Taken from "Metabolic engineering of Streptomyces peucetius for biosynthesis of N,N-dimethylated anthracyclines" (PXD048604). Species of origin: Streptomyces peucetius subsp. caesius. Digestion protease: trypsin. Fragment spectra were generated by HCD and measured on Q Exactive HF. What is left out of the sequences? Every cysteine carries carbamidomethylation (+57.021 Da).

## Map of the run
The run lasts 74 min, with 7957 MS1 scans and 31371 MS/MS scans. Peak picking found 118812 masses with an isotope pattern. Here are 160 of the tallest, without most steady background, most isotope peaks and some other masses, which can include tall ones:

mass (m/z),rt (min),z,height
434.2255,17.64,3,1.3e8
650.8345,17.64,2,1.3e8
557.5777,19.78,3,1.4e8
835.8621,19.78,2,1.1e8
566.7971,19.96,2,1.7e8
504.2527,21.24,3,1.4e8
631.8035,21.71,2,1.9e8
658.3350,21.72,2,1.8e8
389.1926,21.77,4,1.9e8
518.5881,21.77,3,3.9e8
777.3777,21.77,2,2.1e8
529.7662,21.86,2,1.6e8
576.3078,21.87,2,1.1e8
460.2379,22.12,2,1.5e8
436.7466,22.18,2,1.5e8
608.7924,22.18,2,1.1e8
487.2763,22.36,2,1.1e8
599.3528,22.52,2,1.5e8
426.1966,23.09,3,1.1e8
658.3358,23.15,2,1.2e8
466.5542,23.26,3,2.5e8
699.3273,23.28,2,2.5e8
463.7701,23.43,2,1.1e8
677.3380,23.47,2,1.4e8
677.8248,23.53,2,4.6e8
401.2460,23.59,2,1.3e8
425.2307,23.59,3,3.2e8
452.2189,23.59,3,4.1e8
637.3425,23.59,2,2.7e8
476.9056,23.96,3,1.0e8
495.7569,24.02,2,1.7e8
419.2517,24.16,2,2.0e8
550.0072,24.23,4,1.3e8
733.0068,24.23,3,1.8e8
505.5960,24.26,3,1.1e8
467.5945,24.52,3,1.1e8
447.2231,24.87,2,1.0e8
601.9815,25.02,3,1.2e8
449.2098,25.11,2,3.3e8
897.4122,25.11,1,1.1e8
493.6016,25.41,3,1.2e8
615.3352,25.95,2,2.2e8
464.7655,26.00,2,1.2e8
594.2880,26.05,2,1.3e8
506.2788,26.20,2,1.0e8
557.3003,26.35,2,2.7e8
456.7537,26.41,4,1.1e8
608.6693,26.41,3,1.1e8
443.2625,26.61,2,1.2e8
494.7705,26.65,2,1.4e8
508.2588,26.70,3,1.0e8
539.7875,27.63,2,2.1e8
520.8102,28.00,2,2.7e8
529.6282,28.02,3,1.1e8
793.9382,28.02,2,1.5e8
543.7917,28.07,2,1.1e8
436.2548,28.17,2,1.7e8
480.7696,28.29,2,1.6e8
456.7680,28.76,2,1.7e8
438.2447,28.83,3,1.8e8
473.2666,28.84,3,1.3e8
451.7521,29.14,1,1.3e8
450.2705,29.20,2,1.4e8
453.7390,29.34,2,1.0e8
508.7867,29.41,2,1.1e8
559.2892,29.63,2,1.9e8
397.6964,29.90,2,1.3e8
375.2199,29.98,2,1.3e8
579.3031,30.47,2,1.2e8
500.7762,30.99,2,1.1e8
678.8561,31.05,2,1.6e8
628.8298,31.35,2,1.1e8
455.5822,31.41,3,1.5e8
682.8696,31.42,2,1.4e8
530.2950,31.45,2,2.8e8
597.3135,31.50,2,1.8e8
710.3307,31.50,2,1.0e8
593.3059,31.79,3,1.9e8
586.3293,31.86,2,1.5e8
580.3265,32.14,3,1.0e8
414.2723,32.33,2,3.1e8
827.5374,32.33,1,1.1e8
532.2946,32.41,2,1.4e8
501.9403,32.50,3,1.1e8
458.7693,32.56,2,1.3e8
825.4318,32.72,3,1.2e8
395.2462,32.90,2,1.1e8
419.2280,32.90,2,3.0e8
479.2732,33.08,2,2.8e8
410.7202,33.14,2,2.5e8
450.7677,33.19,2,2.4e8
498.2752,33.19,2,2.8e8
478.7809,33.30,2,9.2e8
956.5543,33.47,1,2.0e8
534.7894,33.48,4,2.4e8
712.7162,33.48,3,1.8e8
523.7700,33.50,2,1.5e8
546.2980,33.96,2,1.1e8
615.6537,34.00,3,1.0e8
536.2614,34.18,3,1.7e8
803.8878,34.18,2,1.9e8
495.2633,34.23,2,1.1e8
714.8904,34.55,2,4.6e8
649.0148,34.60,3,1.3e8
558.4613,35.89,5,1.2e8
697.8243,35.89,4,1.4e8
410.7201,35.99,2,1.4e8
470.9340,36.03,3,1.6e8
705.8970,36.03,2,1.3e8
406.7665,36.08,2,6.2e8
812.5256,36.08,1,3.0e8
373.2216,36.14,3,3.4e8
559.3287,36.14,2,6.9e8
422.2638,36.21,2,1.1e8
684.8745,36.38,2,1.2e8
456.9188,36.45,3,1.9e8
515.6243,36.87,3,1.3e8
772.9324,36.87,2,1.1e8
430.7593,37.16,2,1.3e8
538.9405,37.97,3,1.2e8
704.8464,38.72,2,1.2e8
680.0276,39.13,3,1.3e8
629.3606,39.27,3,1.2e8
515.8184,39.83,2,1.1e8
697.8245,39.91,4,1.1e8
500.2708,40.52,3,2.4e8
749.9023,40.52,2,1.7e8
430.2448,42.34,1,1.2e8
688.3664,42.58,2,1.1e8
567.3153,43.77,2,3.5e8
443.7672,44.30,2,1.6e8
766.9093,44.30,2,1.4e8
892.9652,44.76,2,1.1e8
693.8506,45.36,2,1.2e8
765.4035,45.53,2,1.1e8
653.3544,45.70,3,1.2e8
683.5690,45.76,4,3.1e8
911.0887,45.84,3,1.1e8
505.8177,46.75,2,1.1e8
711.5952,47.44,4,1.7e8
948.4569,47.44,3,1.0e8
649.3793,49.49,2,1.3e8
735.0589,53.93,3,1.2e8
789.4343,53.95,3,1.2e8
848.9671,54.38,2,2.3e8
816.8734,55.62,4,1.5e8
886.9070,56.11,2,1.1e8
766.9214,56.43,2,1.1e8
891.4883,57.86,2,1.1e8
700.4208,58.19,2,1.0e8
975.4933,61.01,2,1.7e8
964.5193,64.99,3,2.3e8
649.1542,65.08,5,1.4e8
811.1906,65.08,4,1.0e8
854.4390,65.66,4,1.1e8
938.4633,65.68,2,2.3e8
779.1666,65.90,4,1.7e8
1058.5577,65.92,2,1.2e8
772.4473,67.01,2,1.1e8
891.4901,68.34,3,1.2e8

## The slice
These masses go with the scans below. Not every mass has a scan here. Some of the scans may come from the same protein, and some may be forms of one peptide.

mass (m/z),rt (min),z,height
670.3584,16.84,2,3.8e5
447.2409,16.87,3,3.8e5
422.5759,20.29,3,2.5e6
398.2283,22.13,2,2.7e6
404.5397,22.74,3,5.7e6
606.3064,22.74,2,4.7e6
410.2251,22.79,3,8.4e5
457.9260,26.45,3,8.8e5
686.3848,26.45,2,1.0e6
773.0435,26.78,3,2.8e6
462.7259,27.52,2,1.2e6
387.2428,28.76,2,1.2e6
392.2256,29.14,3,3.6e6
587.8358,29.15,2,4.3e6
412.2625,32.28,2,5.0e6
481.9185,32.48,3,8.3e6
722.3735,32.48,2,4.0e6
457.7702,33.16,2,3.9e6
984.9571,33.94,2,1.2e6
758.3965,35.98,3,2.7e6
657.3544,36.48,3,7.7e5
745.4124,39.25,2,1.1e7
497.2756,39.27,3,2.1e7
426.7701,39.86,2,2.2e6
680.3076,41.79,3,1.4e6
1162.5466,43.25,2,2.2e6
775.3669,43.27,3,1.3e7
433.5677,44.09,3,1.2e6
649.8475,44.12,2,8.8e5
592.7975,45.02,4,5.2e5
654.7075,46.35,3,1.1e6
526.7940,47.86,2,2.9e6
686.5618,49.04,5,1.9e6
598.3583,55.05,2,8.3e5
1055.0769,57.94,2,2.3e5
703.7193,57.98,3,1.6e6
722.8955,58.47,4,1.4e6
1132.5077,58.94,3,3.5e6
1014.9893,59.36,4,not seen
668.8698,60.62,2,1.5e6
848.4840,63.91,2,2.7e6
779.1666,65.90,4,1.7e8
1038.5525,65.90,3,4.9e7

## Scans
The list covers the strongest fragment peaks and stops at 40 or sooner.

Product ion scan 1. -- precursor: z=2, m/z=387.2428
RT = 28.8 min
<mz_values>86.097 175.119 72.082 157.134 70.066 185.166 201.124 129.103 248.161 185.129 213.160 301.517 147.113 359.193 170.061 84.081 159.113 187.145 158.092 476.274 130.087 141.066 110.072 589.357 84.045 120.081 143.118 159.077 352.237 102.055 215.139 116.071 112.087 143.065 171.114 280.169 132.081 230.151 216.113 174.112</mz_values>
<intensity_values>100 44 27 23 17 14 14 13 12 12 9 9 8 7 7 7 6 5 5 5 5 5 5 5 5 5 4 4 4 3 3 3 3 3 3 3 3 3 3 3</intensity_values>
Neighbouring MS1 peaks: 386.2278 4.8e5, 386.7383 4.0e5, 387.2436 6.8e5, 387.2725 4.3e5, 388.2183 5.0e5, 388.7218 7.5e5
Peak assignments: {"imm(V)": 72.082, "imm(E-H2O)": 84.045, "imm(K-NH3)": 84.081, "imm(L/I)": 86.097, "imm(E)": 102.055, "y1-H2O+": 129.103, "y1-NH3+": 130.087, "y1+": 147.113, "a2+": 157.134, "b2+": 185.129, "internal-IV-CO": 185.166, "internal-IV": 213.160, "y2-H2O+": 230.151, "y2+": 248.161, "y3-H2O+": 359.193, "y4+": 476.274, "y5+": 589.357}
Rank 1: LAIVETK
Confidence in the match: 0.98
Source protein: assimilatory sulfite reductase (ferredoxin) (OGH68_29635, A0ABY6IDX9)

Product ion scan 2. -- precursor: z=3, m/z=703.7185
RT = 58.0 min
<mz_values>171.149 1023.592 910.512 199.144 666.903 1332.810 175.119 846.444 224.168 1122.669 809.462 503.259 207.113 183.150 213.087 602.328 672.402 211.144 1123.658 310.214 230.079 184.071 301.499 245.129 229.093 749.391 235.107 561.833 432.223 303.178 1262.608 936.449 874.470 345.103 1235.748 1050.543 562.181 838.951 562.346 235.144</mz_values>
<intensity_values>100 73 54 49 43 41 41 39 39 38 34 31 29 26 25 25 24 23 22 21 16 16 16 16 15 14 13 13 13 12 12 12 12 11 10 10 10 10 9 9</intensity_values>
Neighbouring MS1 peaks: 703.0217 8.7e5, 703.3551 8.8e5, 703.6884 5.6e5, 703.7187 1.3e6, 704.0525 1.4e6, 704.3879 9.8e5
Peak assignments: {"a2+": 171.149, "y1+": 175.119, "internal-PI-CO": 183.150, "b2+": 199.144, "internal-YA-CO": 207.113, "internal-PI": 211.144, "internal-DP": 213.087, "internal-DN": 230.079, "internal-YA": 235.107, "internal-PIV": 310.214, "internal-DND": 345.103, "y10++": 561.833, "y12++": 666.903, "y6+": 672.402, "y7+": 809.462, "y15++": 838.951, "y16++": 874.470, "y8+": 910.512, "y9+": 1023.592, "y10+": 1122.669, "y11+": 1235.748, "y12+": 1332.810}
Rank 1: VVYADNDPIVLTHAEALLR
Confidence in the match: 0.99
Probable second peptide in the scan: SDLTTDRFLPDPFVAEAGR, charge 3, m/z 703.02; its peaks: y3+ 303.178, y4+ 432.223, y5+ 503.259, y6+ 602.328, y7+ 749.391, y8+ 846.444

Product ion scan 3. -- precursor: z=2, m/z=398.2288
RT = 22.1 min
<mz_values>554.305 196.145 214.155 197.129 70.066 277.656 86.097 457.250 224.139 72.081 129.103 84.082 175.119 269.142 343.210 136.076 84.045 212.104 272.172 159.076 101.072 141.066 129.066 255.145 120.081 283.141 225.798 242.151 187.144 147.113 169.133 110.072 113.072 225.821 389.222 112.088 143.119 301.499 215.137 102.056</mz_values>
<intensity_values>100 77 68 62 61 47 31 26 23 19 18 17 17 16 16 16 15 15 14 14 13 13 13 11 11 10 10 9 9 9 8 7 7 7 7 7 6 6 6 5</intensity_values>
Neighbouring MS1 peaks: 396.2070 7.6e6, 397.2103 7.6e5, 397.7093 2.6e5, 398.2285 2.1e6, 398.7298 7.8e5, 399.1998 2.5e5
Peak assignments: {"imm(P)": 70.066, "imm(Q-NH3)": 84.045, "imm(L/I)": 86.097, "a1+": 101.072, "imm(R-NH3)": 112.088, "y1+": 175.119, "internal-PN": 212.104, "a2+": 214.155, "b2-H2O+": 224.139, "b2+": 242.151, "y2-NH3+": 255.145, "y5-NH3++": 269.142, "y2+": 272.172, "y5++": 277.656, "internal-PNA": 283.141, "y3+": 343.210, "precursor-H2O++": 389.222, "y4+": 457.250, "y5+": 554.305}
Rank 1: QLPNAPR
Confidence in the match: 0.99
Source protein: ABC transporter ATP-binding protein (OGH68_25160, A0ABY6IEV8)

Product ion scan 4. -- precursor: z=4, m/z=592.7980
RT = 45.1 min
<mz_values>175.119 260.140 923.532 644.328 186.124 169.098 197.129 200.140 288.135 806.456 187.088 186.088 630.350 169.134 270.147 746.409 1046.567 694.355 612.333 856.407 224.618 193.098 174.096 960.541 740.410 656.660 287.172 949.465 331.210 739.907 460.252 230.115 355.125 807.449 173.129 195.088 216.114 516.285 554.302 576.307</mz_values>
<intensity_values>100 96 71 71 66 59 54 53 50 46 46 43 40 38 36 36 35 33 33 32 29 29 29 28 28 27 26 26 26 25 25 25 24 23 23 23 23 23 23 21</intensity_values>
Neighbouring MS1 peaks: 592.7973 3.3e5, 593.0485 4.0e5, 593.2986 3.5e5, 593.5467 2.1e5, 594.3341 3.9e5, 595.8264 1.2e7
Peak assignments: {"y1+": 175.119, "a2+": 260.140, "b2+": 288.135, "y3+": 331.210, "y16+++": 656.660, "y17+++": 694.355, "y12++": 739.907, "y12++ isotope": 740.410, "y7+": 806.456}
Rank 1: TWLACEEHREHLSQFLGVR
Confidence in the match: 0.90
Source protein: Acetone carboxylase (OGH68_07920, A0ABY6II65)

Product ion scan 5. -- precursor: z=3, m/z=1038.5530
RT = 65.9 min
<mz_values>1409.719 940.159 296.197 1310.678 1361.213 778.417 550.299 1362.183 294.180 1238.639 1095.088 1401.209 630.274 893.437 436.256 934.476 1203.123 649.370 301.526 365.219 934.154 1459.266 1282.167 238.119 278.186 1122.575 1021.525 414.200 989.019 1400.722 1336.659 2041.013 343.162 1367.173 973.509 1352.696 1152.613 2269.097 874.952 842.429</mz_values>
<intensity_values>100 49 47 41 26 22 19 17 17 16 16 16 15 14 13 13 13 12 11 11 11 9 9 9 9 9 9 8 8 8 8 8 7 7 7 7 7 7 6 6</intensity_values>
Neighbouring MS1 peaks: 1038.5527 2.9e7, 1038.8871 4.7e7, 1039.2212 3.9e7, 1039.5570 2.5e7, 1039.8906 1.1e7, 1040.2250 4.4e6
Peak assignments: {"b3-H2O+": 278.186, "y2+": 294.180, "b3+": 296.197, "internal-EVN": 343.162, "y3+": 365.219, "internal-EVNA": 414.200, "y4+": 436.256, "y5+": 550.299, "y6+": 649.370, "y7+": 778.417, "y15++": 874.952, "y8+": 893.437, "y26+++": 940.159, "y17++": 989.019, "y9+": 1021.525, "y19++": 1095.088, "y10+": 1122.575, "y20++": 1152.613, "y21++": 1203.123, "y22++": 1238.639, "y23++": 1282.167, "y24++": 1310.678, "y25-NH3++": 1352.696, "y25++": 1361.213, "y26-H2O++": 1400.722, "y26-NH3++": 1401.209, "y26++": 1409.719, "y27++": 1459.266}
Rank 1: VPVPTGSATDLVVELEREVTKDEVNAAFK
Confidence in the match: 0.99

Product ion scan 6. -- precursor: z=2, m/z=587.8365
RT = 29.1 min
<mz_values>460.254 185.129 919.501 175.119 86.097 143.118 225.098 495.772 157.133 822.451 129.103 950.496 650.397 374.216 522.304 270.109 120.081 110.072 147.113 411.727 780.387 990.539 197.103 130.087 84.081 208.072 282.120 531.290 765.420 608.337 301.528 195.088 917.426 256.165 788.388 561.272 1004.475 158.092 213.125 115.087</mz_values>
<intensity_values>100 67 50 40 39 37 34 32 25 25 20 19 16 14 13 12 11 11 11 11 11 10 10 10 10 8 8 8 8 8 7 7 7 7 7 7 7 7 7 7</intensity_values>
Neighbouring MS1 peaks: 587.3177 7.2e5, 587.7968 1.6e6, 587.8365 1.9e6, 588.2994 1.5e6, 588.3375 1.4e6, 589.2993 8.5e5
Peak assignments: {"imm(K-NH3)": 84.081, "imm(L/I)": 86.097, "a2+": 157.133, "y1-NH3+": 158.092, "y1+": 175.119, "b2+": 185.129, "b3+": 256.165, "internal-PGD": 270.109, "y6-H2O++": 374.216, "y7++": 411.727, "y8++": 460.254, "y9++": 495.772, "y4+": 522.304, "y10++": 531.290, "internal-PGDKY": 561.272, "y5+": 650.397, "y6+": 765.420, "y7+": 822.451, "y8+": 919.501, "y9+": 990.539}
Rank 1: IAAPGDKYLAR
Confidence in the match: 0.99
Source protein: PQQ-binding-like beta-propeller repeat protein (OGH68_14535, A0ABY6I6F1)
Probable second peptide in the scan: SHGLGDTGGFVK, charge 2, m/z 587.80; its peaks: y1+ 147.113, b2+ 225.098, b3+ 282.120, y6+ 608.337, y8+ 780.387, y10+ 950.496

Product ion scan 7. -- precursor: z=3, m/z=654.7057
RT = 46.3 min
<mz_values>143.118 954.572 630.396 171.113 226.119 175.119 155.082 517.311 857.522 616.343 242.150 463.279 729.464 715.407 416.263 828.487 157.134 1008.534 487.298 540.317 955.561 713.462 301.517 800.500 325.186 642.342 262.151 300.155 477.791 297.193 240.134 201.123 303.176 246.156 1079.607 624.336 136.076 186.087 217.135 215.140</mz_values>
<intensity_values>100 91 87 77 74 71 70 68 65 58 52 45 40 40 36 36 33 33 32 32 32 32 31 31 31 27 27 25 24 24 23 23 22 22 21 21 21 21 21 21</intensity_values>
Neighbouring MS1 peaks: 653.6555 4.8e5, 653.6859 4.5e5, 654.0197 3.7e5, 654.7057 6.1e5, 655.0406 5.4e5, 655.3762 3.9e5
Peak assignments: {"y1+": 175.119, "internal-PGA": 226.119, "internal-LAG": 242.150, "y3+": 303.176, "internal-PGAV": 325.186, "y4+": 416.263, "y10++": 477.791, "y5+": 517.311, "b6-H2O+": 624.336, "y6+": 630.396, "b6+": 642.342, "y7+": 729.464, "y8+": 800.500, "y9+": 857.522, "y10+": 954.572, "b10+": 1008.534}
Rank 1: AALEKEPPATPGAVLTLAGR
Confidence in the match: 0.99

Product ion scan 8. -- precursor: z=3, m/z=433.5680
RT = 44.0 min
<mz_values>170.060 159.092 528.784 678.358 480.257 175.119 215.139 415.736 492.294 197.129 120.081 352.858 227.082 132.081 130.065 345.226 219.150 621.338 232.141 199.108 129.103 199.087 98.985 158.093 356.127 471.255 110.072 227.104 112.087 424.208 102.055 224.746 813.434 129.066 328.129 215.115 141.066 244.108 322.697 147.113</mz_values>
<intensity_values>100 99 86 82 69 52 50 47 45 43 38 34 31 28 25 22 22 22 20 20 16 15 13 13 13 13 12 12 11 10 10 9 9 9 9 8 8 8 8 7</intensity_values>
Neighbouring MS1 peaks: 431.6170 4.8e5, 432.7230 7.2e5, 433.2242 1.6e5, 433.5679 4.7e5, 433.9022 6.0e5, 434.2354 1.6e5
Peak assignments: {"a1+": 102.055, "imm(R-NH3)": 112.087, "y1-NH3+": 158.093, "imm(W)": 159.092, "y1+": 175.119, "a2+": 215.139, "y5++": 322.697, "y8+++": 352.858, "y6++": 415.736, "y7-H2O++": 471.255, "y7++": 480.257, "y8++": 528.784, "y6-NH3+": 813.434}
Rank 1: ELPEWLRAER
Confidence in the match: 0.99

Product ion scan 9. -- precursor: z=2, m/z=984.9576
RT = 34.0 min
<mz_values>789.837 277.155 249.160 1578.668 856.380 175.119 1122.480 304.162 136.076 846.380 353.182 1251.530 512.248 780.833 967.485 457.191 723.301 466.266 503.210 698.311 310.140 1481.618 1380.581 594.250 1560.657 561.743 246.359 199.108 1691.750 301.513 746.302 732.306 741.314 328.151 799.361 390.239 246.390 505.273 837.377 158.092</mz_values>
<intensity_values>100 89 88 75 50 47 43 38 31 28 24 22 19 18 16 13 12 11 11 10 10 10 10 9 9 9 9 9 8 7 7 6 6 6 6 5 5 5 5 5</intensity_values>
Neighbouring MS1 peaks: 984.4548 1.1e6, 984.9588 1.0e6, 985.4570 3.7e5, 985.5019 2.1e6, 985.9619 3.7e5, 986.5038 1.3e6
Peak assignments: {"imm(Y)": 136.076, "y1-NH3+": 158.092, "y1+": 175.119, "internal-PT": 199.108, "a2+": 249.160, "b2+": 277.155, "internal-PTE-H2O": 310.140, "internal-PTE": 328.151, "b3+": 390.239, "internal-PTEE": 457.191, "y4+": 512.248, "y10++": 561.743, "internal-PTEEH": 594.250, "y6+": 698.311, "y13-H2O++": 732.306, "y13++": 741.314, "y14-H2O++": 780.833, "y14++": 789.837, "y7+": 799.361, "y15-H2O++": 837.377, "y15++": 846.380, "y8+": 856.380, "y10+": 1122.480, "y11+": 1251.530, "y13+": 1481.618, "y14-H2O+": 1560.657, "y14+": 1578.668, "y15+": 1691.750}
Rank 1: IYLPTEEHEGTGESYSR via the M+1 peak
Confidence in the match: 0.95
Source protein: PQQ-binding-like beta-propeller repeat protein (OGH68_14535, A0ABY6I6F1)

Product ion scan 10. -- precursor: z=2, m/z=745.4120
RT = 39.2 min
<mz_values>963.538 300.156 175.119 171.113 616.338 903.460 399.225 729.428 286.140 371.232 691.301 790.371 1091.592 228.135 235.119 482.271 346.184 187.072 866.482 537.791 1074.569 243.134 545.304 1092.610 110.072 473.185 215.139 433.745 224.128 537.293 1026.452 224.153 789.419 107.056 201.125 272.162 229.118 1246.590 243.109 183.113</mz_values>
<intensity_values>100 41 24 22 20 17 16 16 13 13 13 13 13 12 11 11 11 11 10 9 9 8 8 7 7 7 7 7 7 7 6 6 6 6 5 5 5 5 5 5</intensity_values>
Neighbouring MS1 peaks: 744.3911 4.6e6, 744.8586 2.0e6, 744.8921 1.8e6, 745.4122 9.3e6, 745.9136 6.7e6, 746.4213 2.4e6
Peak assignments: {"imm(H)": 110.072, "b2+": 171.113, "y1+": 175.119, "internal-GE": 187.072, "internal-EV-CO": 201.125, "internal-VQ": 228.135, "internal-EV": 229.118, "internal-PH": 235.119, "a3+": 272.162, "internal-GEV": 286.140, "b3+": 300.156, "a4+": 371.232, "b4+": 399.225, "y8++": 433.745, "y9++": 482.271, "y10-H2O++": 537.293, "y10-NH3++": 537.791, "y5+": 545.304, "y6+": 616.338, "y7+": 729.428, "y8+": 866.482, "y9+": 963.538, "y10-NH3+": 1074.569, "y10+": 1091.592}
Rank 1: LGEVQPHLAALADR
Confidence in the match: 0.99
Probable second peptide in the scan: IEDDILVTEDGNR, charge 2, m/z 744.87; its peaks: b2+ 243.134, y3+ 346.184, b4+ 473.185, y6+ 691.301, y7+ 790.371, y11+ 1246.590

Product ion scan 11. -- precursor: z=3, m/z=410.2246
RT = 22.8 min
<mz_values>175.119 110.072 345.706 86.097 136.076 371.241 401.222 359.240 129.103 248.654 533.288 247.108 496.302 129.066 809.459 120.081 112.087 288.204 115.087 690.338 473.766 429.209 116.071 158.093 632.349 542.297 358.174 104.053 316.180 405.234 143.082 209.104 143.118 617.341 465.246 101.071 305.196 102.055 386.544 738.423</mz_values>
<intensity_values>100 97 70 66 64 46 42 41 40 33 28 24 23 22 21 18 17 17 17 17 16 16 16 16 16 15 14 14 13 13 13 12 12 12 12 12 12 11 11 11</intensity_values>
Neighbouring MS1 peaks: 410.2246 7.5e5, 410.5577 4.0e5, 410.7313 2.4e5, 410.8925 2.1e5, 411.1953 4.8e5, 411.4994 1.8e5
Peak assignments: {"imm(L/I)": 86.097, "a2+": 101.071, "imm(E)": 102.055, "imm(H)": 110.072, "imm(R-NH3)": 112.087, "b2+": 129.066, "a3+": 158.093, "y1+": 175.119, "internal-HA": 209.104, "y4++": 248.654, "y2+": 288.204, "y5++": 305.196, "y3+": 359.240, "y11+++": 386.544, "y7++": 405.234, "y8-NH3++": 465.246, "y8++": 473.766, "y4+": 496.302, "y6+": 738.423, "y7+": 809.459}
Rank 1: AGGPHAEIHALR
Confidence in the match: 0.99
Source protein: Riboflavin biosynthesis protein RibD (ribD, A0ABY6I236)

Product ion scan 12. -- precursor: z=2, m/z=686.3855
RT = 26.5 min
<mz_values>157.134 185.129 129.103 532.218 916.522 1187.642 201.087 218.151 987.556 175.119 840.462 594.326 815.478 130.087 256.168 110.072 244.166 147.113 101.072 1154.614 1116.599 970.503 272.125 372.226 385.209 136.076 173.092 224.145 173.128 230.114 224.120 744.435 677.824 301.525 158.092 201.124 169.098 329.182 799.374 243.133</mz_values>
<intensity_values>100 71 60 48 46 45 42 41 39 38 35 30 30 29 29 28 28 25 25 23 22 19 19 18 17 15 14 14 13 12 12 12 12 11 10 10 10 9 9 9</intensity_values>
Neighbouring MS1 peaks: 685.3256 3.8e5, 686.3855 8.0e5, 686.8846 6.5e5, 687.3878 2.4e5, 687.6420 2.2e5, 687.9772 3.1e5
Peak assignments: {"imm(Q)": 101.072, "y1-H2O+": 129.103, "y1-NH3+": 130.087, "y1+": 147.113, "a2+": 157.134, "internal-AT": 173.092, "b2+": 185.129, "internal-AE": 201.087, "y2-NH3+": 201.124, "y2+": 218.151, "internal-IE": 243.133, "b3+": 256.168, "internal-AEA": 272.125, "y3-H2O+": 329.182, "b4+": 385.209, "y11++": 594.326, "y6+": 744.435, "y7+": 815.478, "y8+": 916.522, "y9+": 987.556, "y10+": 1116.599, "b11+": 1154.614, "y11+": 1187.642}
Rank 1: AIAEATAQRIEAK
Confidence in the match: 0.99

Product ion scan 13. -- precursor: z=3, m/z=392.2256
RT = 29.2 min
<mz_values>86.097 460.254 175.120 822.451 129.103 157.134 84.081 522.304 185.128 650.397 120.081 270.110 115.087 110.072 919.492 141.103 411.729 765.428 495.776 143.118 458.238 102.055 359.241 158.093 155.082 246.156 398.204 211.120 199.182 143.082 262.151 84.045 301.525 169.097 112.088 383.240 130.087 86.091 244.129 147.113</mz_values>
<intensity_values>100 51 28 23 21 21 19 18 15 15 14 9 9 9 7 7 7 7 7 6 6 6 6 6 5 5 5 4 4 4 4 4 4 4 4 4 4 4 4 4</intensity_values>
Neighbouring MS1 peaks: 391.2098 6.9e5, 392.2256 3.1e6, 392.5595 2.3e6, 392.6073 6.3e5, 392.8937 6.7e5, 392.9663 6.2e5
Same neutral mass as scan 6, in a different charge state and at about the same time. Shared peaks include scan 6's y4+, y5+, y6+, y7+, y7++, y8+, y8++ and y9++.
Peak assignments: {"imm(K-NH3)": 84.081, "imm(L/I)": 86.097, "imm(R-NH3)": 112.088, "internal-AA-CO": 115.087, "internal-AP-CO": 141.103, "internal-AA": 143.082, "internal-PG": 155.082, "a2+": 157.134, "y1-NH3+": 158.093, "internal-AP": 169.097, "y1+": 175.120, "b2+": 185.128, "internal-DK": 244.129, "y2+": 246.156, "internal-PGD": 270.110, "y3+": 359.241, "internal-PGDK": 398.204, "y7++": 411.729, "y8++": 460.254, "y9++": 495.776, "y4+": 522.304, "y5+": 650.397, "y6+": 765.428, "y7+": 822.451, "y8+": 919.492}
Rank 1: IAAPGDKYLAR
Confidence in the match: 0.99
Source protein: PQQ-binding-like beta-propeller repeat protein (OGH68_14535, A0ABY6I6F1)

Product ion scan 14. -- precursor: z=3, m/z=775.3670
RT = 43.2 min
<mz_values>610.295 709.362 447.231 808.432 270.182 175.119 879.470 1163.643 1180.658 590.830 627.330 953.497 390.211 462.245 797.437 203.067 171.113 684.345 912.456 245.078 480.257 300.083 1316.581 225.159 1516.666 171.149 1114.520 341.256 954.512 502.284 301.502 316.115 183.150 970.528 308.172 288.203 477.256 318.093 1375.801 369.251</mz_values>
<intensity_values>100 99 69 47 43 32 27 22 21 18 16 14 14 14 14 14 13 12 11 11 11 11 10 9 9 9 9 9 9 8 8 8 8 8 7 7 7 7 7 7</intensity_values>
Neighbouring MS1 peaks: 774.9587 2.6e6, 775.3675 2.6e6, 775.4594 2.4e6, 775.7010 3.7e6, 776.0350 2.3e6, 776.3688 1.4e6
Peak assignments: {"b2+": 171.113, "y1+": 175.119, "internal-DS": 203.067, "internal-DE": 245.078, "internal-AVV": 270.182, "internal-DSD-H2O": 300.083, "b3+": 308.172, "internal-DEA": 316.115, "internal-DSD": 318.093, "y4+": 390.211, "y5+": 447.231, "b5-H2O+": 462.245, "b5+": 480.257, "y6+": 610.295, "b6+": 627.330, "b7+": 684.345, "y7+": 709.362, "b8+": 797.437, "y8+": 808.432, "y9+": 879.470, "b9+": 912.456, "b11+": 1114.520, "b13+": 1316.581, "b15+": 1516.666}
Rank 1: AVHTAFGLDSDSDEAVVYGGTGR
Confidence in the match: 0.99

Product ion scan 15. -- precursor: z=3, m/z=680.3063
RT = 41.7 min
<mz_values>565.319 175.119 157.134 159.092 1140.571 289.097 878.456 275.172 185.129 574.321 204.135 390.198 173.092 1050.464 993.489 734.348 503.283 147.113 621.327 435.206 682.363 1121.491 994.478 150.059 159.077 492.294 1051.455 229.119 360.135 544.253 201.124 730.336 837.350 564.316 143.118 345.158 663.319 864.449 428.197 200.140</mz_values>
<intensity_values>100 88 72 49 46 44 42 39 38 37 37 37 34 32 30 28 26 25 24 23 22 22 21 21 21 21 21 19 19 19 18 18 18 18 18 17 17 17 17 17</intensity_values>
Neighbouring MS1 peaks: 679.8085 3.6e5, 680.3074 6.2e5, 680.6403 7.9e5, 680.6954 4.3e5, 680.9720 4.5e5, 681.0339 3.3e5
Peak assignments: {"y1+": 147.113, "a2+": 157.134, "internal-SA": 159.077, "imm(W)": 159.092, "b2+": 185.129, "internal-LD-CO": 201.124, "y2+": 204.135, "internal-LD": 229.119, "y3+": 275.172, "internal-CGA": 289.097, "b3+": 345.158, "internal-CGAA": 360.135, "y4+": 390.198, "y5+": 503.283, "b6+": 544.253, "y6+": 574.321, "b7+": 730.336, "y7+": 734.348, "y12+": 1121.491}
Rank 1: ALCGAAWTSAGDGSCALDAGK
Confidence in the match: 0.99

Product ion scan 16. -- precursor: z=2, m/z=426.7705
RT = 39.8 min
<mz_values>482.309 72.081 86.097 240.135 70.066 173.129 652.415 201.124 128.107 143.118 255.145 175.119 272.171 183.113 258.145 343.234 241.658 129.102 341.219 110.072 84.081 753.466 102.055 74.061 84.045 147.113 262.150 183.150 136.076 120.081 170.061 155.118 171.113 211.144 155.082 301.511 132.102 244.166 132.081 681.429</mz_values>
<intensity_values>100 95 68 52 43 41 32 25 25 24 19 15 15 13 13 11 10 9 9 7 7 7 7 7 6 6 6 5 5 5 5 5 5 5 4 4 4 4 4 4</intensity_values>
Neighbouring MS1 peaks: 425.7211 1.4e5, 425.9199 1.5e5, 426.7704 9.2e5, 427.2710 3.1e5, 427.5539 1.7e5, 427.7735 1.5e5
Peak assignments: {"imm(P)": 70.066, "imm(V)": 72.081, "imm(T)": 74.061, "imm(L/I)": 86.097, "internal-GL-CO": 143.118, "internal-GL": 171.113, "a2+": 173.129, "y1+": 175.119, "b2-H2O+": 183.113, "internal-LP-CO": 183.150, "b2+": 201.124, "internal-LP": 211.144, "b3-H2O+": 240.135, "y4++": 241.658, "y2-NH3+": 255.145, "b3+": 258.145, "y2+": 272.171, "y4+": 482.309, "y6+": 652.415, "y7+": 753.466}
Rank 1: VTGLPLPR
Confidence in the match: 0.99
Source protein: ABC transporter ATP-binding protein (OGH68_25160, A0ABY6IEV8)

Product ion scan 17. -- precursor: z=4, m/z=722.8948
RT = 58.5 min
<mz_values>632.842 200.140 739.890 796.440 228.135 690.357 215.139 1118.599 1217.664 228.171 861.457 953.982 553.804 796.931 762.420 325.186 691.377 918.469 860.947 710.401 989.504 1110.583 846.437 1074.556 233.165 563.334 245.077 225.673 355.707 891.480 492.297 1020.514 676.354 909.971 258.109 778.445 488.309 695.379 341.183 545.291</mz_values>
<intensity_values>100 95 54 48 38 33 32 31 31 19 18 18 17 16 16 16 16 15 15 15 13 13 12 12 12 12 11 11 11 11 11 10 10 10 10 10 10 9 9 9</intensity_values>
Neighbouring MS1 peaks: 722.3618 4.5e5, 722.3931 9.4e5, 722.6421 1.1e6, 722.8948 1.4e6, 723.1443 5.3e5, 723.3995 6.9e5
Peak assignments: {"b2+": 215.139, "internal-VAG": 228.135, "internal-DE": 245.077, "internal-AAD": 258.109, "internal-PVAG": 325.186, "internal-GSPV": 341.183, "y5++": 355.707, "y9-NH3++": 545.291, "y9++": 553.804, "y11++": 632.842, "y12++": 690.357, "y5+": 710.401, "y13++": 739.890, "b9-H2O+": 778.445, "y14++": 796.440, "y15++": 860.947, "y26+++": 891.480, "y16++": 918.469, "y17++": 953.982, "y18++": 989.504, "y20++": 1074.556}
Rank 1: TILGSPVAGIAADEIVDGTPAIDEIHRR via the M+2 peak
Confidence in the match: 0.90
Source protein: assimilatory sulfite reductase (ferredoxin) (OGH68_29635, A0ABY6IDX9)

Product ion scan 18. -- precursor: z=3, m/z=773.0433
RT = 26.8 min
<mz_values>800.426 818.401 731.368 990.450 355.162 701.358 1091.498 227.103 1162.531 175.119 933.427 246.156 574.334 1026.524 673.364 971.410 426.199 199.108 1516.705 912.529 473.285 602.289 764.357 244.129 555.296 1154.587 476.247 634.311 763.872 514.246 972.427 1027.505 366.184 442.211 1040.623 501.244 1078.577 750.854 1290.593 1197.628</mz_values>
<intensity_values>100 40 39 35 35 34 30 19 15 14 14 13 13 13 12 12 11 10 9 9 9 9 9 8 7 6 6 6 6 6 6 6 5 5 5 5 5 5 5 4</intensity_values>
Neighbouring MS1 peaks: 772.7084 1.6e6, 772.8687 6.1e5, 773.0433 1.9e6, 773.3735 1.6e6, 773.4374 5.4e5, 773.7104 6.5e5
Peak assignments: {"y1+": 175.119, "internal-PE-CO": 199.108, "internal-PE": 227.103, "y2+": 246.156, "internal-PEQ": 355.162, "y7++": 366.184, "internal-PEQA": 426.199, "y4+": 476.247, "b5+": 501.244, "b6+": 602.289, "y6+": 634.311, "a7+": 673.364, "b7+": 701.358, "y7+": 731.368, "b8+": 800.426, "y8+": 818.401, "y9+": 933.427, "y10+": 990.450, "b10+": 1026.524, "y11+": 1091.498, "b11+": 1154.587, "y12+": 1162.531, "y13+": 1290.593}
Rank 1: TRGGETVVPEQATGDSPSATEAR via the M+1 peak
Confidence in the match: 0.99

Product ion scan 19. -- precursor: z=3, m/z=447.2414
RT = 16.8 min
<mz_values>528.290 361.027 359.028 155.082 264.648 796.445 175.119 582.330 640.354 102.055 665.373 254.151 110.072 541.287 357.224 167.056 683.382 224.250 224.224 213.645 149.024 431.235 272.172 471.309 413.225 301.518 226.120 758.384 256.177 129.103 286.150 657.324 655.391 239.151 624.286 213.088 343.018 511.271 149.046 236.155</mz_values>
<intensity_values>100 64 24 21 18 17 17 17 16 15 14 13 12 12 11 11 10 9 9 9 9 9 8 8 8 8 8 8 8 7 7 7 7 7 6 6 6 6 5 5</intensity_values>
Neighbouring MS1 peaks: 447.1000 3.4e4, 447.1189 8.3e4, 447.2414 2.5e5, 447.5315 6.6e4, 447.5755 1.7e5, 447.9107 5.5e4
Peak assignments: {"imm(E)": 102.055, "y1+": 175.119, "internal-PQ": 226.120, "b2-NH3+": 239.151, "b2+": 256.177, "y4++": 264.648, "y2-NH3+": 286.150, "b3+": 357.224, "y3-H2O+": 413.225, "y3+": 431.235, "y4-NH3+": 511.271, "y4+": 528.290, "b5+": 582.330, "a6+": 655.391, "y5+": 657.324, "b6-H2O+": 665.373, "b6+": 683.382, "y6+": 758.384}
Rank 1: VRTPQTEPQQR
Confidence in the match: 0.99
Source protein: ABC transporter ATP-binding protein (OGH68_25160, A0ABY6IEV8)

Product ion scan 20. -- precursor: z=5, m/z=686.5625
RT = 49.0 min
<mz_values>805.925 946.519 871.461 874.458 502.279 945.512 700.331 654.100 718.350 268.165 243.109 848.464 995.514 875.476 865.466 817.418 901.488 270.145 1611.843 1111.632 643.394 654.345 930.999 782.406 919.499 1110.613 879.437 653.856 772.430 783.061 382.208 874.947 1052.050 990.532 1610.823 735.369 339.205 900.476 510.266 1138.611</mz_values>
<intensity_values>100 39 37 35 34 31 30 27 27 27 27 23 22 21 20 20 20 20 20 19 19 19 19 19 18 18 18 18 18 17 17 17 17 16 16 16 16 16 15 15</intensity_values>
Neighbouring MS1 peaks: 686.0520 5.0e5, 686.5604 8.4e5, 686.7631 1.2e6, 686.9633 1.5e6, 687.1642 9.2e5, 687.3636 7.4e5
Peak assignments: {"internal-VPA": 268.165, "internal-PQL": 339.205, "internal-PAVN": 382.208, "y4+": 502.279, "internal-PAVNQ": 510.266, "b7-H2O+": 700.331, "b7+": 718.350, "y20+++": 782.406, "y14++": 805.925, "b8+": 817.418, "y23+++": 871.461, "y15++": 874.458, "y16++": 930.999, "y17++": 995.514, "y18++": 1052.050, "y14+": 1610.823}
Rank 1: LMGETSVVPAVNQIELHPQLQQSGVRDFHAK
Confidence in the match: 0.90

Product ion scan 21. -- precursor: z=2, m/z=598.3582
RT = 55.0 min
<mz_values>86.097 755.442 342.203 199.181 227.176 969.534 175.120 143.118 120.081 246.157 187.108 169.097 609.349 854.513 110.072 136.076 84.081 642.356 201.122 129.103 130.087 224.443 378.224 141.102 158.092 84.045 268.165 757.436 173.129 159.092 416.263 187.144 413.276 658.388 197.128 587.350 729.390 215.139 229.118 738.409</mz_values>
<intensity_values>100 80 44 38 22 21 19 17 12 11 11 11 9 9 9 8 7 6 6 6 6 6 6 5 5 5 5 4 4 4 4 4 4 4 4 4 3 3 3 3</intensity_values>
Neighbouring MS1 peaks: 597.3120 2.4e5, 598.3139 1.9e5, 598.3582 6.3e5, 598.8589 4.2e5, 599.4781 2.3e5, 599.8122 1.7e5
Peak assignments: {"imm(E-H2O)": 84.045, "imm(L/I)": 86.097, "internal-PA-CO": 141.102, "y1-NH3+": 158.092, "internal-PA": 169.097, "y1+": 175.120, "internal-VP": 197.128, "a2+": 199.181, "internal-LD-CO": 201.122, "b2+": 227.176, "internal-LD": 229.118, "y2+": 246.157, "internal-VPA": 268.165, "b3+": 342.203, "y7++": 378.224, "y5+": 587.350, "y6+": 658.388, "y7-NH3+": 738.409, "y7+": 755.442, "y8+": 854.513, "y9+": 969.534}
Rank 1: ILDVPAVLEAR
Confidence in the match: 0.99

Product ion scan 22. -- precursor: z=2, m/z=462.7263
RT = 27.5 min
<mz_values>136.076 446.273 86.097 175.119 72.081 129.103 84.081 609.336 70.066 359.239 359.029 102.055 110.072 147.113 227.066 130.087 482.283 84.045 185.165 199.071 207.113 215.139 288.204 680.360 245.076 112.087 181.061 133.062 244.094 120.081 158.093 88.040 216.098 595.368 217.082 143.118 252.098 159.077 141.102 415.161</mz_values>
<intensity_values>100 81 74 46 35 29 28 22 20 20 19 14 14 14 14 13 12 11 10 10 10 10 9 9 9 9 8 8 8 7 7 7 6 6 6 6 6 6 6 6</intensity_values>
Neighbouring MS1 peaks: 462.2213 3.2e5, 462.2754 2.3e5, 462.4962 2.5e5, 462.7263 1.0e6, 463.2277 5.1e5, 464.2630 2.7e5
Peak assignments: {"imm(E-H2O)": 84.045, "imm(L/I)": 86.097, "imm(D)": 88.040, "a1+": 102.055, "imm(R-NH3)": 112.087, "imm(Y)": 136.076, "y1-NH3+": 158.093, "internal-SA": 159.077, "y1+": 175.119, "a2+": 217.082, "b2-H2O+": 227.066, "b2+": 245.076, "y2+": 288.204, "y3+": 359.239, "y4+": 446.273, "y5+": 609.336, "y6+": 680.360}
Rank 1: EDAYSALR
Confidence in the match: 0.99

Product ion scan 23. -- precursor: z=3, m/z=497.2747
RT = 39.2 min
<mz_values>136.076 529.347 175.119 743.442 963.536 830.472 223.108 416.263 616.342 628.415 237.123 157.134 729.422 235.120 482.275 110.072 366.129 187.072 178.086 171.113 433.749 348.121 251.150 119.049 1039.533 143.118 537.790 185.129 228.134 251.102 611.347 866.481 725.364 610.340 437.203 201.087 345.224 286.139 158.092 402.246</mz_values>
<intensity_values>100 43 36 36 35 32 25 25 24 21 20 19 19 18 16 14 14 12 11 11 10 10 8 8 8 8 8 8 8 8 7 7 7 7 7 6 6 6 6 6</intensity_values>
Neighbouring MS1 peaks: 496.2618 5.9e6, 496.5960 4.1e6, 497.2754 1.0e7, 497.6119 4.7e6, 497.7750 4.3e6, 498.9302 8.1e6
Same neutral mass as scan 10, at another charge and at about the same time. The peaks in common include scan 10's b2+, y1+, y6+, y7+, y8+, y8++, y9+ and y9++.
Peak assignments: {"imm(H)": 110.072, "a2+": 143.118, "y1-NH3+": 158.092, "b2+": 171.113, "y1+": 175.119, "internal-GEV": 286.139, "y8++": 433.749, "y9++": 482.275, "y10-NH3++": 537.790, "y6+": 616.342, "y7+": 729.422, "y8+": 866.481, "y9+": 963.536}
Rank 1: LGEVQPHLAALADR
Confidence in the match: 0.90

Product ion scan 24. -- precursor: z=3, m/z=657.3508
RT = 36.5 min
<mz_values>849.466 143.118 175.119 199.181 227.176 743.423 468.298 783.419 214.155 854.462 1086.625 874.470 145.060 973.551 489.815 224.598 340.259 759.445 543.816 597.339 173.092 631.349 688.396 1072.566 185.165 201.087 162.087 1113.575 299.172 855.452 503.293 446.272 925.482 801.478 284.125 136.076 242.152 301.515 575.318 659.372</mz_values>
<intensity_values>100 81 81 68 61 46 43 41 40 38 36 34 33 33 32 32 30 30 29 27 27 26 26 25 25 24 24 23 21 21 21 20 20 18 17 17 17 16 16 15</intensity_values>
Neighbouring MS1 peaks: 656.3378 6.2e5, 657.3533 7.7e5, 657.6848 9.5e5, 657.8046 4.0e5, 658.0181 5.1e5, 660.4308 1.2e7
Peak assignments: {"b2+": 145.060, "y1+": 175.119, "y4+": 446.272, "y5+": 575.318, "y6+": 688.396, "y13++": 743.423, "y7+": 801.478, "y15++": 849.466}
Rank 1: SGQPDGLDRDKIIEATVR
Confidence in the match: 0.90

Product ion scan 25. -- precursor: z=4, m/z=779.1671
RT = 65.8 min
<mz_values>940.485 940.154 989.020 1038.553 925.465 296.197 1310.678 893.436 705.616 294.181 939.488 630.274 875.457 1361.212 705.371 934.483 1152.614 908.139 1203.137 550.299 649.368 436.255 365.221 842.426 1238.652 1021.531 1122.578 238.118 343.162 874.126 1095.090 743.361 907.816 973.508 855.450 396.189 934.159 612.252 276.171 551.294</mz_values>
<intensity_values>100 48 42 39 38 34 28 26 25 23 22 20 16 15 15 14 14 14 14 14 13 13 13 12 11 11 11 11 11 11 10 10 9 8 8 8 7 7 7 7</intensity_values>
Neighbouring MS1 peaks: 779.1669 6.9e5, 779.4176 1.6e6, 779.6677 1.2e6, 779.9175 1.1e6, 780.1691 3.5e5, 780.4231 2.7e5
The same neutral mass as scan 5, at another charge and at about the same time. Shared peaks include that scan's y17++, y19++, y20++, y21++, y22++, y24++, y25++ and y26+++.
Peak assignments: {"y2-H2O+": 276.171, "y2+": 294.181, "b3+": 296.197, "internal-EVN": 343.162, "y3+": 365.221, "y4+": 436.255, "y5+": 550.299, "y6+": 649.368, "y26++++": 705.371, "y26++++ isotope": 705.616, "b24+++": 855.450, "y24+++": 874.126, "y8+": 893.436, "y25+++": 907.816, "b10+": 925.465, "y16++": 939.488, "y26+++": 940.154, "y26+++ isotope": 940.485, "y17++": 989.020, "y9+": 1021.531, "b11+": 1038.553, "y19++": 1095.090, "y10+": 1122.578, "y20++": 1152.614, "y21++": 1203.137, "y22++": 1238.652, "y24++": 1310.678, "y25++": 1361.212}
Rank 1: VPVPTGSATDLVVELEREVTKDEVNAAFK
Confidence in the match: 0.99

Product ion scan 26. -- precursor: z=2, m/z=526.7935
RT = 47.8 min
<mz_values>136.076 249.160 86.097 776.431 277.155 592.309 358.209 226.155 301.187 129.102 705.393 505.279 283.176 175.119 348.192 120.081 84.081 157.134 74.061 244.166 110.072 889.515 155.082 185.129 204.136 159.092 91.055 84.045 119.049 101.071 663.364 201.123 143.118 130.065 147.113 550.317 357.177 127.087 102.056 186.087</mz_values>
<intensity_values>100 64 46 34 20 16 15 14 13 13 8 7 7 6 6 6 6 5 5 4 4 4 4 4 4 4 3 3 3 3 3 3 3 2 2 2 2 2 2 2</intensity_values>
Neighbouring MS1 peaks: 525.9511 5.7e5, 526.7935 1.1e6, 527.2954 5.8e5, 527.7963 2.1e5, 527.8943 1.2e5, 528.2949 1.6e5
Peak assignments: {"imm(K-NH3)": 84.081, "imm(L/I)": 86.097, "imm(F)": 120.081, "internal-GP-CO": 127.087, "imm(Y)": 136.076, "internal-GP": 155.082, "internal-LA-CO": 157.134, "internal-LA": 185.129, "internal-IS": 201.123, "y2+": 204.136, "internal-PK": 226.155, "a2+": 249.160, "b2+": 277.155, "y3-H2O+": 283.176, "y3+": 301.187, "b3+": 348.192, "y4+": 358.209, "y5+": 505.279, "y6+": 592.309, "y7+": 705.393, "y8+": 776.431, "y9+": 889.515}
Rank 1: YLAISFGPKG
Confidence in the match: 0.99
Source protein: PQQ-binding-like beta-propeller repeat protein (OGH68_14535, A0ABY6I6F1)

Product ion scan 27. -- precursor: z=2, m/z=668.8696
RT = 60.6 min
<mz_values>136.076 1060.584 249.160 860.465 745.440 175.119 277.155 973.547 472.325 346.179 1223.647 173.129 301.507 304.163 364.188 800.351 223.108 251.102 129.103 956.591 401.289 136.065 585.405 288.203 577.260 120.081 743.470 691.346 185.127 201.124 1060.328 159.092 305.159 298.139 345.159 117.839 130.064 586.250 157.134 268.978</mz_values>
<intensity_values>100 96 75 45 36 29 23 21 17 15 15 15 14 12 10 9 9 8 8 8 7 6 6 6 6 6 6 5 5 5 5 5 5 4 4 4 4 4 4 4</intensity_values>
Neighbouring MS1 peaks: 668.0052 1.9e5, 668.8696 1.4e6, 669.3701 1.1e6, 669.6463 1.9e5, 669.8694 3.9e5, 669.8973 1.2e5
Peak assignments: {"imm(Y)": 136.076, "internal-LA-CO": 157.134, "internal-SL-CO": 173.129, "y1+": 175.119, "internal-LA": 185.127, "internal-SL": 201.124, "internal-YS-CO": 223.108, "a2+": 249.160, "internal-YS": 251.102, "b2+": 277.155, "y2+": 288.203, "internal-CLA": 345.159, "b3-H2O+": 346.179, "b3+": 364.188, "y3+": 401.289, "y4+": 472.325, "y5+": 585.405, "y6+": 745.440, "y7+": 860.465, "y8+": 973.547, "y9+": 1060.584, "y10+": 1223.647}
Rank 1: IYSLDCLALIR
Confidence in the match: 0.99

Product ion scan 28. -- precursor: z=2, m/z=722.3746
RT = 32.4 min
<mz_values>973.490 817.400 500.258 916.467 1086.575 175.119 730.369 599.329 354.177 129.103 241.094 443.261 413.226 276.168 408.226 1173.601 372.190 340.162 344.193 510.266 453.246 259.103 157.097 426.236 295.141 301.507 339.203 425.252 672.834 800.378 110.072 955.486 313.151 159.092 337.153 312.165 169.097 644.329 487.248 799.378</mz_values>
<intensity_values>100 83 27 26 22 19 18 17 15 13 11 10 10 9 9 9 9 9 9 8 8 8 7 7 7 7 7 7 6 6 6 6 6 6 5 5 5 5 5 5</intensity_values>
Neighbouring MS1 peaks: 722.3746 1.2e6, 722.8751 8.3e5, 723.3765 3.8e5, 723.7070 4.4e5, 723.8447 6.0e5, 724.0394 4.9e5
Peak assignments: {"imm(H)": 110.072, "a2+": 129.103, "b2+": 157.097, "y1+": 175.119, "internal-GGGS": 259.103, "y2+": 276.168, "b5-H2O+": 340.162, "y3+": 413.226, "b6-H2O+": 453.246, "y9++": 487.248, "y4+": 500.258, "b7-H2O+": 510.266, "y5+": 599.329, "y13++": 644.329, "y14++": 672.834, "y6+": 730.369, "y7-NH3+": 800.378, "y7+": 817.400, "y8+": 916.467, "y9-H2O+": 955.486, "y9+": 973.490, "y10+": 1086.575, "y11+": 1173.601}
Rank 1: VGGGSLGVSMVSHTR
Confidence in the match: 0.99

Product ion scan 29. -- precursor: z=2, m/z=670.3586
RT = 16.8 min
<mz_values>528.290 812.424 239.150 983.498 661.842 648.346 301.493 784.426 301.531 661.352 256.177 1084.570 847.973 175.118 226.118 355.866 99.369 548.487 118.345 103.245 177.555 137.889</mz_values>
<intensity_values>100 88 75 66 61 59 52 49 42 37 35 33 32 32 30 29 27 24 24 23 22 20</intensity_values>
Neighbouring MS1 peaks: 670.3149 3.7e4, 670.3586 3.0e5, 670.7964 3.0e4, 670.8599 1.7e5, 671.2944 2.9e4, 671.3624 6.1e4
Same neutral mass as scan 19, in a different charge state and at about the same time. Shared peaks include that scan's b2+, y1+ and y4+.
Peak assignments: {"y1+": 175.118, "internal-PQ": 226.118, "b2-NH3+": 239.150, "b2+": 256.177, "y4+": 528.290, "precursor-H2O++": 661.352, "precursor-NH3++": 661.842, "b7+": 812.424, "y8+": 983.498}
Rank 1: VRTPQTEPQQR
Confidence in the match: 0.90
Source protein: ABC transporter ATP-binding protein (OGH68_25160, A0ABY6IEV8)

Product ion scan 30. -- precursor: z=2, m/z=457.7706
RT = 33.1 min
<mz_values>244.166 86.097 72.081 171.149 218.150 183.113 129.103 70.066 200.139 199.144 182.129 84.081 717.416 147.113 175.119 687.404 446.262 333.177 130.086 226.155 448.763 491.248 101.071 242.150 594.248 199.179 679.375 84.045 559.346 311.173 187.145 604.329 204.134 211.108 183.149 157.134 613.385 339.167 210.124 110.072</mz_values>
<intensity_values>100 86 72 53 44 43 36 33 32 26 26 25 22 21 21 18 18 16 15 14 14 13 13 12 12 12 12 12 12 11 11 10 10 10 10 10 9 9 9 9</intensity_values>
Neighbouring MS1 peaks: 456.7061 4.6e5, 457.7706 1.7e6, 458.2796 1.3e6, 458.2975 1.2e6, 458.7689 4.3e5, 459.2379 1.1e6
Peak assignments: {"imm(V)": 72.081, "imm(Q-NH3)": 84.045, "imm(K-NH3)": 84.081, "imm(L/I)": 86.097, "a1+": 101.071, "y1-H2O+": 129.103, "y1-NH3+": 130.086, "y1+": 147.113, "a2+": 200.139, "b2-H2O+": 210.124, "b2-NH3+": 211.108, "y2+": 218.150, "internal-GAL": 242.150, "y3+": 333.177, "b4-NH3+": 339.167, "y4+": 446.262, "precursor-H2O++": 448.763, "y5+": 559.346, "b7-H2O+": 679.375, "y7+": 687.404}
Rank 1: QVGALLDAK
Confidence in the match: 0.99
Source protein: ABC transporter ATP-binding protein (OGH68_25160, A0ABY6IEV8)

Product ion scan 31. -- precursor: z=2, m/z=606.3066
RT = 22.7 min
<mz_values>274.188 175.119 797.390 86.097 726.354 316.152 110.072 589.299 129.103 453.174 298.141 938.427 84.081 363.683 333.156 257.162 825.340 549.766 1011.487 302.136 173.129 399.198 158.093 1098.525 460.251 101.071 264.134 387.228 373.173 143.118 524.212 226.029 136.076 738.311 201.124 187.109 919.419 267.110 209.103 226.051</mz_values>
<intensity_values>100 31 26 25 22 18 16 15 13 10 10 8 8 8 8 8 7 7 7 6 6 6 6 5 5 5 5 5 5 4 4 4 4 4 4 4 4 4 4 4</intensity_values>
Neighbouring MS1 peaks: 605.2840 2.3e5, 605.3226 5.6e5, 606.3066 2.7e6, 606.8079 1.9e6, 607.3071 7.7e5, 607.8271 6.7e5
Peak assignments: {"imm(L/I)": 86.097, "imm(H)": 110.072, "y1-NH3+": 158.093, "a2+": 173.129, "y1+": 175.119, "b2+": 201.124, "internal-AH": 209.103, "y2-NH3+": 257.162, "internal-HE": 267.110, "y2+": 274.188, "b3-H2O+": 298.141, "internal-SDV": 302.136, "b3+": 316.152, "y6++": 363.683, "internal-SDVA": 373.173, "y7++": 399.198, "internal-HEAD": 453.174, "y4+": 460.251, "y10++": 549.766, "y5+": 589.299, "y6+": 726.354, "y7+": 797.390, "b9+": 938.427, "y9+": 1011.487, "y10+": 1098.525}
Rank 1: ISDVAHEADVR
Confidence in the match: 0.99
Source protein: ABC transporter ATP-binding protein (OGH68_25160, A0ABY6IEV8)

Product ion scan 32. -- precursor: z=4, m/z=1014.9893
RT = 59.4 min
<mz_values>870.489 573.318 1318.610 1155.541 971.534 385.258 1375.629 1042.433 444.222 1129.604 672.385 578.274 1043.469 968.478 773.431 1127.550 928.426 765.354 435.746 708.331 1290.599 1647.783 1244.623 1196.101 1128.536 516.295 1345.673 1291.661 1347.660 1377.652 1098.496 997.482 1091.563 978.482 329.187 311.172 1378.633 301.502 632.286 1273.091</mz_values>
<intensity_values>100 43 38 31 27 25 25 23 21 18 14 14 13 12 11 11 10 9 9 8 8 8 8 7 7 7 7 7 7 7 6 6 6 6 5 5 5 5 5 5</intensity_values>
Peak assignments: {"y3+": 385.258, "y8++": 435.746, "b4+": 444.222, "y4+": 516.295, "y5+": 573.318, "b10++": 578.274, "y6+": 672.385, "b6+": 708.331, "b7+": 765.354, "y7+": 773.431, "y8+": 870.489, "b8+": 928.426, "y9+": 971.534, "a10+": 1127.550, "y11+": 1129.604, "b10+": 1155.541, "y12+": 1244.623, "b11+": 1318.610, "y13+": 1345.673, "b12+": 1375.629, "y17+": 1647.783}
Rank 1: RTEGTYGYNLYGPTEYTIN(deam)TLGGSTTDSATPTVGMPIR via the M+1 peak
Confidence in the match: 0.75
Next best: RTEGTYGYNLYGPTEYTINTLGGSTTDSATPTVGMPIR via the M+2 peak [0.15]
Deamidation and a 13C precursor both add about 1 Da.

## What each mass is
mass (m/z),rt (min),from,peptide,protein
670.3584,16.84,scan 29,VRTPQTEPQQR,ABC transporter ATP-binding protein (A0ABY6IEV8)
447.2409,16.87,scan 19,VRTPQTEPQQR,ABC transporter ATP-binding protein (A0ABY6IEV8)
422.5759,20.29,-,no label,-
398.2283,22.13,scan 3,QLPNAPR,ABC transporter ATP-binding protein (A0ABY6IEV8)
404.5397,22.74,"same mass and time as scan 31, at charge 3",ISDVAHEADVR,ABC transporter ATP-binding protein (A0ABY6IEV8)
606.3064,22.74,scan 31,ISDVAHEADVR,ABC transporter ATP-binding protein (A0ABY6IEV8)
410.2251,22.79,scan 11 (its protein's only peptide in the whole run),AGGPHAEIHALR,ribD (rests on one peptide)
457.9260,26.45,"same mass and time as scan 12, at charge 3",AIAEATAQRIEAK,-
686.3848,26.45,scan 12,AIAEATAQRIEAK,-
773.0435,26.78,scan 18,TRGGETVVPEQATGDSPSATEAR via the M+1 peak,-
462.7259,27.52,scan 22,EDAYSALR,-
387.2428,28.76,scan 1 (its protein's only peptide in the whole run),LAIVETK,assimilatory sulfite reductase (ferredoxin) (A0ABY6IDX9) (rests on one peptide)
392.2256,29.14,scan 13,IAAPGDKYLAR,PQQ-binding-like beta-propeller repeat protein (A0ABY6I6F1)
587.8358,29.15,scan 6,IAAPGDKYLAR,PQQ-binding-like beta-propeller repeat protein (A0ABY6I6F1)
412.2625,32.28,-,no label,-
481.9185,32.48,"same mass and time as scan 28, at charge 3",VGGGSLGVSMVSHTR,-
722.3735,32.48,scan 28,VGGGSLGVSMVSHTR,-
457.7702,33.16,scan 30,QVGALLDAK,ABC transporter ATP-binding protein (A0ABY6IEV8)
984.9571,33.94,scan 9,IYLPTEEHEGTGESYSR via the M+1 peak,PQQ-binding-like beta-propeller repeat protein (A0ABY6I6F1)
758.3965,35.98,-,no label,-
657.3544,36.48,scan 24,SGQPDGLDRDKIIEATVR,-
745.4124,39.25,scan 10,LGEVQPHLAALADR,-
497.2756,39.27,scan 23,LGEVQPHLAALADR,-
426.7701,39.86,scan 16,VTGLPLPR,ABC transporter ATP-binding protein (A0ABY6IEV8)
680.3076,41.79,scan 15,ALCGAAWTSAGDGSCALDAGK,-
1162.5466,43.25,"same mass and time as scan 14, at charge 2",AVHTAFGLDSDSDEAVVYGGTGR,-
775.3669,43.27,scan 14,AVHTAFGLDSDSDEAVVYGGTGR,-
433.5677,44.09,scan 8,ELPEWLRAER,-
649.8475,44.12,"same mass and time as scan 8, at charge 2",ELPEWLRAER,-
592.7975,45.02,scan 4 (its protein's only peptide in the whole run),TWLACEEHREHLSQFLGVR,Acetone carboxylase (A0ABY6II65) (rests on one peptide)
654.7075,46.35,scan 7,AALEKEPPATPGAVLTLAGR,-
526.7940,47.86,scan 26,YLAISFGPKG,PQQ-binding-like beta-propeller repeat protein (A0ABY6I6F1)
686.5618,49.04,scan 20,LMGETSVVPAVNQIELHPQLQQSGVRDFHAK,-
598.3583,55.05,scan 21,ILDVPAVLEAR,-
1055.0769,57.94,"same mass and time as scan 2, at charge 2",VVYADNDPIVLTHAEALLR,-
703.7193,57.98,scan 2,VVYADNDPIVLTHAEALLR,-
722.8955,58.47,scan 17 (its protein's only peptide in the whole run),TILGSPVAGIAADEIVDGTPAIDEIHRR via the M+2 peak,assimilatory sulfite reductase (ferredoxin) (A0ABY6IDX9) (rests on one peptide)
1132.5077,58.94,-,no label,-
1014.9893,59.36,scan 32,RTEGTYGYNLYGPTEYTIN(deam)TLGGSTTDSATPTVGMPIR via the M+1 peak (uncertain),-
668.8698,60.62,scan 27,IYSLDCLALIR,-
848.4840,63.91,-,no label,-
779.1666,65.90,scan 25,VPVPTGSATDLVVELEREVTKDEVNAAFK,-
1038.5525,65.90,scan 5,VPVPTGSATDLVVELEREVTKDEVNAAFK,-

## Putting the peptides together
- Scans 1 and 17: 2 peptides of assimilatory sulfite reductase (ferredoxin) (OGH68_29635, A0ABY6IDX9). These scans cover residues 178-205 and 439-445 of its 565 residues.
- Scans 3, 16, 19, 29, 30 and 31: 5 peptides of ABC transporter ATP-binding protein (OGH68_25160, A0ABY6IEV8). These scans cover residues 67-82, 225-235 and 259-277 of its 378 residues.
- Scans 6, 9, 13 and 26: 3 peptides of PQQ-binding-like beta-propeller repeat protein (OGH68_14535, A0ABY6I6F1). These scans cover residues 447-457, 477-493 and 607-616 of its 616 residues.